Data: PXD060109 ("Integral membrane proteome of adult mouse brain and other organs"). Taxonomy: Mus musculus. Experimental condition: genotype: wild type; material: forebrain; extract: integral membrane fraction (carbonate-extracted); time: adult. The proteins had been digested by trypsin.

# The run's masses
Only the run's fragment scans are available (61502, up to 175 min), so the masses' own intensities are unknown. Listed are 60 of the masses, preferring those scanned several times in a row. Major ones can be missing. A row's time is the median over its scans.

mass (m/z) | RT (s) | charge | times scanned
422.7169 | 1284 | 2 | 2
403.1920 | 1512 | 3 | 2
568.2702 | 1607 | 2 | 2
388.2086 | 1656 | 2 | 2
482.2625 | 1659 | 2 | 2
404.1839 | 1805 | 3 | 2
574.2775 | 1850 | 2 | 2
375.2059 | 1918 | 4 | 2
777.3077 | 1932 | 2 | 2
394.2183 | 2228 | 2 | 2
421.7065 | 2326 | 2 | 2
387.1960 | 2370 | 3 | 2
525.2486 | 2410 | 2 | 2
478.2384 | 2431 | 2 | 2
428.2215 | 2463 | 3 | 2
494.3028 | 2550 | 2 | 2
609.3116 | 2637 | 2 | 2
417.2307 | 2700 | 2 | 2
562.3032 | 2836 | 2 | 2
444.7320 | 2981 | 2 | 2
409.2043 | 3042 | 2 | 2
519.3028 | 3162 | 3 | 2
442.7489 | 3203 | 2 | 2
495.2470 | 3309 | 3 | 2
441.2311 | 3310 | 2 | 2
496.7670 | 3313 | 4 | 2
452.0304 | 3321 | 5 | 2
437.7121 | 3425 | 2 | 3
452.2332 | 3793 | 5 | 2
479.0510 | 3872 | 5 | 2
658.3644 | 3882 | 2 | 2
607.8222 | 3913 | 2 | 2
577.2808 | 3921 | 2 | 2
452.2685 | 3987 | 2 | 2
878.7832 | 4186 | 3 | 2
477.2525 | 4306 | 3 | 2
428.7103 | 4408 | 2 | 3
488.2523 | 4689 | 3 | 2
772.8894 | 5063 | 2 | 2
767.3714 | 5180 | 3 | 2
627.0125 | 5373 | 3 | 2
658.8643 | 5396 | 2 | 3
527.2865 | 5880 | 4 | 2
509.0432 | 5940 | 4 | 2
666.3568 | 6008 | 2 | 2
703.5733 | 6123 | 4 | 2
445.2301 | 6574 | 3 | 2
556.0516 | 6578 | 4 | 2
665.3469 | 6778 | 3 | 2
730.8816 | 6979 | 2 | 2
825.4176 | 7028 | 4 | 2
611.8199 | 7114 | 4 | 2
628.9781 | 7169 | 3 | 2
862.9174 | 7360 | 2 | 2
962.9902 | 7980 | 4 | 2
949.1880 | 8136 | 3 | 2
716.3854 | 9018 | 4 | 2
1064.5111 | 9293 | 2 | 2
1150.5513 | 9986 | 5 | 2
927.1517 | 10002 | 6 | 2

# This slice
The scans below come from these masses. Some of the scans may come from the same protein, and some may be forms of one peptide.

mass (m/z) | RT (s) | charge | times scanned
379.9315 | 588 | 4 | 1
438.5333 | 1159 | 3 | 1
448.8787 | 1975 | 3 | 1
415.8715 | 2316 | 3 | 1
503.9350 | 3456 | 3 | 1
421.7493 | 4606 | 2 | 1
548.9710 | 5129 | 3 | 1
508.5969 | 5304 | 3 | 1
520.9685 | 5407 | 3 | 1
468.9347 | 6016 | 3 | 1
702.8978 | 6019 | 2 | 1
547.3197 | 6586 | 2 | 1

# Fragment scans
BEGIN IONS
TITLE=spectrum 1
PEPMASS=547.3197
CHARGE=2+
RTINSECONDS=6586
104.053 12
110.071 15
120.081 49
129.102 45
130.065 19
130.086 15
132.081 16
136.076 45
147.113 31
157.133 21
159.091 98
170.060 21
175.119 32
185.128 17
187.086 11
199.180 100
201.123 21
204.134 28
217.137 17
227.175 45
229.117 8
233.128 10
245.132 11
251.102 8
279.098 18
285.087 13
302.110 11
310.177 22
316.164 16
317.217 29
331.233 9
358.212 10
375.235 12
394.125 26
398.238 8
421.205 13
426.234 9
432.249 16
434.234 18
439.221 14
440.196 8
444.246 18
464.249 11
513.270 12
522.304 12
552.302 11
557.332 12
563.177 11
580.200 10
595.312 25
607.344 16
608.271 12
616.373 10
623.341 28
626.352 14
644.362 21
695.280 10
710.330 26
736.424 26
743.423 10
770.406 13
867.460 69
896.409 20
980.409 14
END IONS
Fragment ions:
a2: 199.18
y7: 867.46
imm(Y): 136.08
b2: 227.18
y1-H2O: 129.10
y1: 147.11
y5: 623.34
y6: 736.42
y2: 310.18
y7^2+: 434.23
y1-NH3: 130.09
y3: 439.22
y3-H2O: 421.21
imm(M): 104.05
y4: 552.30
b3: 358.21
Best candidate: LLMIAIEYK
How sure: 0.99
Source protein: Calcium-activated potassium channel subunit alpha-1 (Kcnma1, Q08460)

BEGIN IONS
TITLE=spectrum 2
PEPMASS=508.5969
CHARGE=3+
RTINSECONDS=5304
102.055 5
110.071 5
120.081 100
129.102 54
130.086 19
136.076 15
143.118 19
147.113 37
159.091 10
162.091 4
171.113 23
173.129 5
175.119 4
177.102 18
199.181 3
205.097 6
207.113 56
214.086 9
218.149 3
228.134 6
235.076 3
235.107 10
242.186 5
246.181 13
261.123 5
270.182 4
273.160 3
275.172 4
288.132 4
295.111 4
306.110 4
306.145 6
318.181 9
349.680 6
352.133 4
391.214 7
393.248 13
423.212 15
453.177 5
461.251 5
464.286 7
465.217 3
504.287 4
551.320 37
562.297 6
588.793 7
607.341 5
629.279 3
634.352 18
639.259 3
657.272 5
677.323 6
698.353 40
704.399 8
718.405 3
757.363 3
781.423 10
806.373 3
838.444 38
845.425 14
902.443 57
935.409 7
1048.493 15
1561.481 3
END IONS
Fragment ions:
imm(F): 120.08
a2: 207.11
y1-H2O: 129.10
y1: 147.11
y1-NH3: 130.09
y8: 1048.49
imm(W): 159.09
b2: 235.11
y9^2+: 588.79
y7: 935.41
y4: 562.30
y5: 677.32
y3: 461.25
imm(E): 102.06
y2: 275.17
b6: 718.41
y6: 806.37
Best candidate: SFIKIEEDTWQK
How sure: 0.99
Source protein: Calcium-activated potassium channel subunit alpha-1 (Kcnma1, Q08460)

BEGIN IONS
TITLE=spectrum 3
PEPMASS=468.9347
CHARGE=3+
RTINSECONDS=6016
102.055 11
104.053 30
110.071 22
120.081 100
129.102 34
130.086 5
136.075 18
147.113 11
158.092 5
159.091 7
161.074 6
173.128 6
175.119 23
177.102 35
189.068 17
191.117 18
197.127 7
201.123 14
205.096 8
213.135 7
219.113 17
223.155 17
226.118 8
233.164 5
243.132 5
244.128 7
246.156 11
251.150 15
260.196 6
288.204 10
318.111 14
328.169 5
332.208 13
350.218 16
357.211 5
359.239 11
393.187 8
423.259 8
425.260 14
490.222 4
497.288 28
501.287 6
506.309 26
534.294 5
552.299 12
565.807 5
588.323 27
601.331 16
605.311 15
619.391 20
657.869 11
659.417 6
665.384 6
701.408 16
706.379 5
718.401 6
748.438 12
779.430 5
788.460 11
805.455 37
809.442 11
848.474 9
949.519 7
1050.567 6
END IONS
Fragment ions:
imm(F): 120.08
y1-H2O: 129.10
b4: 497.29
imm(H): 110.07
imm(Y): 136.08
a2: 223.16
b3: 350.22
b2: 251.15
b3-H2O: 332.21
y4: 552.30
y7: 809.44
y1: 147.11
imm(E): 102.06
y3: 423.26
internal VGS-H2O: 226.12
internal VGS: 244.13
y5: 665.38
y2: 260.20
y4-H2O: 534.29
y1-NH3: 130.09
internal VGSI: 357.21
Best candidate: HIVFVGSIEYLK
How sure: 0.99
Source protein: Calcium-activated potassium channel subunit alpha-1 (Kcnma1, Q08460)
Looks chimeric with: MGELFALR (2+, m/z 468.75): y1 175.12, b2 189.07, y2 288.20, b3 318.11, y3 359.24, y4 506.31, y5 619.39, y6 748.44, y7 805.46

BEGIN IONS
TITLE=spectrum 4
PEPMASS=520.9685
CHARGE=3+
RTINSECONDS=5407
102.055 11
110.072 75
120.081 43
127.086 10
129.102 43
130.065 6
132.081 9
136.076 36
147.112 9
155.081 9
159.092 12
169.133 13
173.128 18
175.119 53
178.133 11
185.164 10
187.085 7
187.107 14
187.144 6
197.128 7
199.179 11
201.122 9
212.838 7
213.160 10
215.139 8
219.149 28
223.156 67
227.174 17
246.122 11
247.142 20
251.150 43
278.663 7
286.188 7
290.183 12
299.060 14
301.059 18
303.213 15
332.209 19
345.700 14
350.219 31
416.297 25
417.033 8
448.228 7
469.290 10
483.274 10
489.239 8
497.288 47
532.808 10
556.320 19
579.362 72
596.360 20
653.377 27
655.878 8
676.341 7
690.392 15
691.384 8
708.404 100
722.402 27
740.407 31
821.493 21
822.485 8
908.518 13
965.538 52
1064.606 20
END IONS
Compared with scan 3, the neutral mass is about 156.10 Da heavier. The peaks in common include scan 3's b2, b3 and b4. Shifted by that mass: that scan's y1 to 303.21 (y2 here), y2 to 416.30 (y3 here), y3 to 579.36 (y4 here), y4 to 708.40 (y5 here), y5 to 821.49 (y6 here).
Fragment ions:
y5: 708.40
imm(H): 110.07
y4: 579.36
a2: 223.16
y1: 175.12
y8: 965.54
b4: 497.29
b2: 251.15
imm(F): 120.08
imm(Y): 136.08
b3: 350.22
b7: 740.41
internal VF-CO: 219.15
b6: 653.38
b7-H2O: 722.40
y3: 416.30
y6: 821.49
b5: 596.36
internal VF: 247.14
y9: 1064.61
b3-H2O: 332.21
internal SI-CO: 173.13
y2: 303.21
y5-H2O: 690.39
y5-H2O^2+: 345.70
y7: 908.52
y4^2+: 290.18
imm(E): 102.06
y8^2+: 483.27
y9^2+: 532.81
internal IV-CO: 185.16
a4: 469.29
internal IV: 213.16
internal SI: 201.12
y5-NH3: 691.38
y11^2+: 655.88
y2-NH3: 286.19
Best candidate: HIVFVGSIEYLKR
How sure: 0.99
Source protein: Calcium-activated potassium channel subunit alpha-1 (Kcnma1, Q08460)

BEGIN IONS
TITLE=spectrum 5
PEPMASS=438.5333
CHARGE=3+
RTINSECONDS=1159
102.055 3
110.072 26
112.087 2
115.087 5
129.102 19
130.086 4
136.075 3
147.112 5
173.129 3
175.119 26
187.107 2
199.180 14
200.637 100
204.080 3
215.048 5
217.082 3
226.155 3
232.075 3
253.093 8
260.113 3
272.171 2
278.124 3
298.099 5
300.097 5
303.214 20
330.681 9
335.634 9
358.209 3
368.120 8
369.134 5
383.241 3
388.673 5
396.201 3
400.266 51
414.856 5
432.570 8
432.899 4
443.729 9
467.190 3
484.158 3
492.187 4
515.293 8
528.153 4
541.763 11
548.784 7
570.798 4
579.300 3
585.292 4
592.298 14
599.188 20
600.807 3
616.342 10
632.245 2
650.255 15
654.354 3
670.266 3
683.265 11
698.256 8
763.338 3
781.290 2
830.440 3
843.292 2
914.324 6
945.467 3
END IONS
Fragment ions:
y3^2+: 200.64
y3: 400.27
imm(H): 110.07
y1: 175.12
y2: 303.21
b5: 599.19
y9^2+: 541.76
y5: 616.34
internal HD: 253.09
y4: 515.29
internal HDD: 368.12
b6: 698.26
b8: 914.32
y10^3+: 414.86
b5^2+: 300.10
internal C[Carbamidomethyl]H: 298.10
b3: 369.13
internal C[Carbamidomethyl]HDD: 528.15
a6: 670.27
y3-NH3: 383.24
y7: 830.44
b2: 232.08
internal HDDV: 467.19
b4: 484.16
y6^2+: 358.21
internal PK: 226.16
internal TD: 217.08
y8: 945.47
a2: 204.08
b7-H2O: 781.29
imm(R-NH3): 112.09
Best candidate: AC[Carbamidomethyl]HDDVTDPKR
How sure: 0.99
Source protein: Calcium-activated potassium channel subunit alpha-1 (Kcnma1, Q08460)

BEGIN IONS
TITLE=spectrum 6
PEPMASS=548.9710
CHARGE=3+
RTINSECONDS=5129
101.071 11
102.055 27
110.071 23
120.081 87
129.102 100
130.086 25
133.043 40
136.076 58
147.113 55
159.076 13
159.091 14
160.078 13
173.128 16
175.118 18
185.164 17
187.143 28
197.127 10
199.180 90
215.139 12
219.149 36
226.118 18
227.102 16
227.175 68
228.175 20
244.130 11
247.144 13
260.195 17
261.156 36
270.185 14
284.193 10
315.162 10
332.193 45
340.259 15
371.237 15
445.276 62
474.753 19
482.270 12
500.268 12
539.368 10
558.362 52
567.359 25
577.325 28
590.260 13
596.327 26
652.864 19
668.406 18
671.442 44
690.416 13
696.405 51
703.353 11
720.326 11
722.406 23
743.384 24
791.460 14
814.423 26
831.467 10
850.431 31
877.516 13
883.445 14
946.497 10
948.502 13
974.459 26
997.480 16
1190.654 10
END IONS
Fragment ions:
y1-H2O: 129.10
y4: 445.28
y1: 147.11
y5: 558.36
y3: 332.19
y6: 671.44
imm(C(cam)): 133.04
y2: 261.16
imm(E): 102.06
b8: 814.42
b9: 974.46
y1-NH3: 130.09
b7: 743.38
b2: 228.18
internal LIL: 340.26
y9-H2O^2+: 500.27
y2-NH3: 244.13
y7: 831.47
y3-NH3: 315.16
Best candidate: VKIESADAC[Carbamidomethyl]LILANK
How sure: 0.99
Source protein: Calcium-activated potassium channel subunit alpha-1 (Kcnma1, Q08460)

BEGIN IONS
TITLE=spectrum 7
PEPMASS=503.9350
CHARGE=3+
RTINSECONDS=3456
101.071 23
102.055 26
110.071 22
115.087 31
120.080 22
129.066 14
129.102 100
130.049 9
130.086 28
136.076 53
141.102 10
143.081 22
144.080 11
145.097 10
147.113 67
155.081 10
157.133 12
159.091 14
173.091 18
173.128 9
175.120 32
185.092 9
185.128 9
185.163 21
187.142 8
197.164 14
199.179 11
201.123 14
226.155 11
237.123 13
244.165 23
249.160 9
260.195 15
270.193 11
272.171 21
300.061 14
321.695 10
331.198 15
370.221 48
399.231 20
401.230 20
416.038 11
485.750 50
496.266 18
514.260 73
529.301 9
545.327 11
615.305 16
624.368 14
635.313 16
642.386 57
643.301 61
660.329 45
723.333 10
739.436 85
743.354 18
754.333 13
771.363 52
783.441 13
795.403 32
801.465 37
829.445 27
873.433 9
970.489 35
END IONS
Fragment ions:
y1-H2O: 129.10
y7: 739.44
b4: 514.26
y1: 147.11
b5: 643.30
y6: 642.39
b6: 771.36
y7^2+: 370.22
y1-NH3: 130.09
imm(E): 102.06
imm(Q): 101.07
y2: 244.17
b3: 399.23
a5: 615.31
y3: 331.20
y6-H2O: 624.37
b6-NH3: 754.33
b2: 270.19
y5: 545.33
y2-H2O: 226.16
y6^2+: 321.70
Best candidate: RLEDEQPPTLSPK
How sure: 0.99
Source protein: Calcium-activated potassium channel subunit alpha-1 (Kcnma1, Q08460)

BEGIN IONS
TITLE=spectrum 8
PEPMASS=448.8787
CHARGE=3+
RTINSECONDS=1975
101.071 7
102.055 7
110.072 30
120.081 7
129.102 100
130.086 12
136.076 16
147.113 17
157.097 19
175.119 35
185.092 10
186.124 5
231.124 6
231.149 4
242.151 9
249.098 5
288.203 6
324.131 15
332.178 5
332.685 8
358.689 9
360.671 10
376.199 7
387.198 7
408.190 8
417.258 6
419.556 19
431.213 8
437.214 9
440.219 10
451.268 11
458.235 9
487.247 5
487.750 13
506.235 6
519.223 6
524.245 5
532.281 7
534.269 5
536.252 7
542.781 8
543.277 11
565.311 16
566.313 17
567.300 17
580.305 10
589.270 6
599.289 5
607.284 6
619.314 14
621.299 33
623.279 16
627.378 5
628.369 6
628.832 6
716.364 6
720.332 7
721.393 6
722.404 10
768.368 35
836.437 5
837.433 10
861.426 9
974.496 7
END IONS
Fragment ions:
y1-H2O: 129.10
imm(H): 110.07
y1: 147.11
y5: 623.28
b3: 324.13
y1-NH3: 130.09
y6^2+: 360.67
b4: 437.21
y3: 408.19
y6: 720.33
imm(Q): 101.07
y4: 536.25
y4-NH3: 519.22
b6-H2O: 607.28
b5-H2O: 506.24
b5: 524.25
Best candidate: DAHLSTPSQC[Carbamidomethyl]TK
How sure: 0.99
Source protein: Calcium-activated potassium channel subunit alpha-1 (Kcnma1, Q08460)
Looks chimeric with: KLQLSGPSDNKR (3+, m/z 448.25): y1 175.12, y3 417.26, y4 532.28, y5 619.31, b6 627.38, y6 716.36

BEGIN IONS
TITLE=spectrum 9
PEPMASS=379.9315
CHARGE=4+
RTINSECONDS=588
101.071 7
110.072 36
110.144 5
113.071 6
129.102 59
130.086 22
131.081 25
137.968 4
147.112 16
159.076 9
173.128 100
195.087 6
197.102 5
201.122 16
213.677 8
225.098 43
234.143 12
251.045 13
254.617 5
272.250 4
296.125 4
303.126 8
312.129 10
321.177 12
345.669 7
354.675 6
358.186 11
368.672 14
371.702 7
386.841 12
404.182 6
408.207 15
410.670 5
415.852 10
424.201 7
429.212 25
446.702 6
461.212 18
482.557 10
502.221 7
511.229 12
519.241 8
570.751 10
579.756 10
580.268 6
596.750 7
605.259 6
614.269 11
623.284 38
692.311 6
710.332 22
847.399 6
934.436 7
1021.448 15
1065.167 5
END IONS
Fragment ions:
internal SL-CO: 173.13
y1-H2O: 129.10
internal SH: 225.10
y12^2+: 623.28
imm(H): 110.07
a2: 131.08
y7: 710.33
y1-NH3: 130.09
internal SL: 201.12
y1: 147.11
y4: 408.21
y10: 1021.45
y3: 321.18
y10^2+: 511.23
y11^3+: 386.84
y2: 234.14
y12-H2O^2+: 614.27
y14^3+: 482.56
y11-H2O^2+: 570.75
y11^2+: 579.76
internal SHS: 312.13
y12^3+: 415.85
b2: 159.08
internal SSQ: 303.13
y5-NH3: 519.24
y8^2+: 424.20
y9: 934.44
y10-H2O^2+: 502.22
imm(Q): 101.07
y7-H2O: 692.31
y8: 847.40
internal SH-CO: 197.10
Best candidate: ASLSHSSHSSQSSSK
How sure: 0.99
Source protein: Calcium-activated potassium channel subunit alpha-1 (Kcnma1, Q08460)

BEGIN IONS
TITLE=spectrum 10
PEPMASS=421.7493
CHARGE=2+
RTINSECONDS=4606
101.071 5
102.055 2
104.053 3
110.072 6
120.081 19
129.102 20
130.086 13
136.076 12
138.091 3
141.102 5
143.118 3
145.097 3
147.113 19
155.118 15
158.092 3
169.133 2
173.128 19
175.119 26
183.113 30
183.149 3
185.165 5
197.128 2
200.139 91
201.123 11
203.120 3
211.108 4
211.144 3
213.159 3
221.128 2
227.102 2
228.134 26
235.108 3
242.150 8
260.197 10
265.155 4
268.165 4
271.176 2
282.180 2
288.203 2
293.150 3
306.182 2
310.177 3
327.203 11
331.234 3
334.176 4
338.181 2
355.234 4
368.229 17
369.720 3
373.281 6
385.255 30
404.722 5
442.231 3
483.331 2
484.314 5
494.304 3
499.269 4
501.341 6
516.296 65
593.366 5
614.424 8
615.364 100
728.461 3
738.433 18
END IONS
Fragment ions:
y5: 615.36
a2: 200.14
y4: 516.30
y3: 385.26
y1: 175.12
b2: 228.13
y3-NH3: 368.23
b3: 327.20
internal LV-CO: 185.17
y4-NH3: 499.27
b2-NH3: 211.11
internal PL-CO: 183.15
internal PL: 211.14
imm(M): 104.05
b3-NH3: 310.18
internal LV: 213.16
y1-NH3: 158.09
y2: 288.20
y2-NH3: 271.18
Best candidate: NLVMPLR
How sure: 0.99
Source protein: Calcium-activated potassium channel subunit alpha-1 (Kcnma1, Q08460)

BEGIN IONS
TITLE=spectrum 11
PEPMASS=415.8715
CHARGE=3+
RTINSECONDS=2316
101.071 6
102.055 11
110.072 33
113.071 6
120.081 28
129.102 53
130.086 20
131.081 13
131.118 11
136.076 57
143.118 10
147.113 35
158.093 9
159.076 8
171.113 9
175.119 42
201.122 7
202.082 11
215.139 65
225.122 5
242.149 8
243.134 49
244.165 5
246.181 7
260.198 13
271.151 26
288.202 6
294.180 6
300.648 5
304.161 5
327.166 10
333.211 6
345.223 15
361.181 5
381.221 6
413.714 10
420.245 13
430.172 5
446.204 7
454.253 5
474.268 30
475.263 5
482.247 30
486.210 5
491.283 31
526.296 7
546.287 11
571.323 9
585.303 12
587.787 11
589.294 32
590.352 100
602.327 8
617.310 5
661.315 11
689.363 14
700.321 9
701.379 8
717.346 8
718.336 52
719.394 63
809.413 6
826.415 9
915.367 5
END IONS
Fragment ions:
imm(Y): 136.08
y1-H2O: 129.10
y1: 147.11
imm(H): 110.07
imm(F): 120.08
y1-NH3: 130.09
y5: 689.36
a2: 131.08
y2: 260.20
imm(E): 102.06
y9^2+: 587.79
y6^2+: 413.71
y6: 826.42
b2: 159.08
y4: 526.30
internal YHE: 430.17
internal SNFH: 486.21
Best candidate: ASNFHYHELK
How sure: 0.99
Source protein: Calcium-activated potassium channel subunit alpha-1 (Kcnma1, Q08460)
Looks chimeric with: IEVASSVK (2+, m/z 416.74): b2 243.13, y2 246.18, y3 333.21, y4 420.25, y5 491.28, y6 590.35, y7 719.39

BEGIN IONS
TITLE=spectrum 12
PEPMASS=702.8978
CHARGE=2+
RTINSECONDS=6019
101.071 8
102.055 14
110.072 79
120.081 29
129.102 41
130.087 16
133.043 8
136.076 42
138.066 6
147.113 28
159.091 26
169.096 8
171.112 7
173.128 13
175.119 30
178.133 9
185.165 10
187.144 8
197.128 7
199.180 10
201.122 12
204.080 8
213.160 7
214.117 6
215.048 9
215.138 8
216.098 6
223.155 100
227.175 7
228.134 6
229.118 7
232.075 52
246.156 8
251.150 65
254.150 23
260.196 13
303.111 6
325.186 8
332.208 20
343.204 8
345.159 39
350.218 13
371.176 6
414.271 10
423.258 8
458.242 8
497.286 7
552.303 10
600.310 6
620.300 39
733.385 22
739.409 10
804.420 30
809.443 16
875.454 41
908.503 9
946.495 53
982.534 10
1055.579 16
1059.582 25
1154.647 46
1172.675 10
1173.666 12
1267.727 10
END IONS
Same neutral mass as scan 3, in a different charge state and at about the same time. Recurring here: that scan's b2, b3, b4, y1, y2, y3, y4 and y7.
Fragment ions:
a2: 223.16
imm(H): 110.07
b2: 251.15
y10: 1154.65
imm(Y): 136.08
y1-H2O: 129.10
imm(F): 120.08
y1: 147.11
b3-H2O: 332.21
y9: 1055.58
y1-NH3: 130.09
y7: 809.44
imm(E): 102.06
internal SI-CO: 173.13
y2: 260.20
b3: 350.22
internal SI: 201.12
y11: 1267.73
y4: 552.30
internal IV-CO: 185.17
b9: 982.53
y8: 908.50
y3: 423.26
internal IV: 213.16
b4: 497.29
Best candidate: HIVFVGSIEYLK
How sure: 0.99
Source protein: Calcium-activated potassium channel subunit alpha-1 (Kcnma1, Q08460)

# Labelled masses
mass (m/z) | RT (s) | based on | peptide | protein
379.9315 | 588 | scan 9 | ASLSHSSHSSQSSSK | Kcnma1
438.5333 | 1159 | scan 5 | AC[Carbamidomethyl]HDDVTDPKR | Kcnma1
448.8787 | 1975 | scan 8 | DAHLSTPSQC[Carbamidomethyl]TK | Kcnma1
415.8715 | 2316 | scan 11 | ASNFHYHELK | Kcnma1
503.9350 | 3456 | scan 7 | RLEDEQPPTLSPK | Kcnma1
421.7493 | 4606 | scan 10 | NLVMPLR | Kcnma1
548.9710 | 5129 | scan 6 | VKIESADAC[Carbamidomethyl]LILANK | Kcnma1
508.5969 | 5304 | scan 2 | SFIKIEEDTWQK | Kcnma1
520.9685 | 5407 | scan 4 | HIVFVGSIEYLKR | Kcnma1
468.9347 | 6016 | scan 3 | HIVFVGSIEYLK | Kcnma1
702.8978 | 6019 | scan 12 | HIVFVGSIEYLK | Kcnma1
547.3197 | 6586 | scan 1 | LLMIAIEYK | Kcnma1

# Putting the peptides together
- Scans 1, 2, 3, 4, 5, 6, 7, 8, 9, 10, 11 and 12: 11 peptides of Calcium-activated potassium channel subunit alpha-1 (Kcnma1, Q08460). These scans cover residues 479-493, 580-591, 628-636, 683-693, 701-713, 805-834, 1115-1126 and 1160-1174 of its 1209 residues.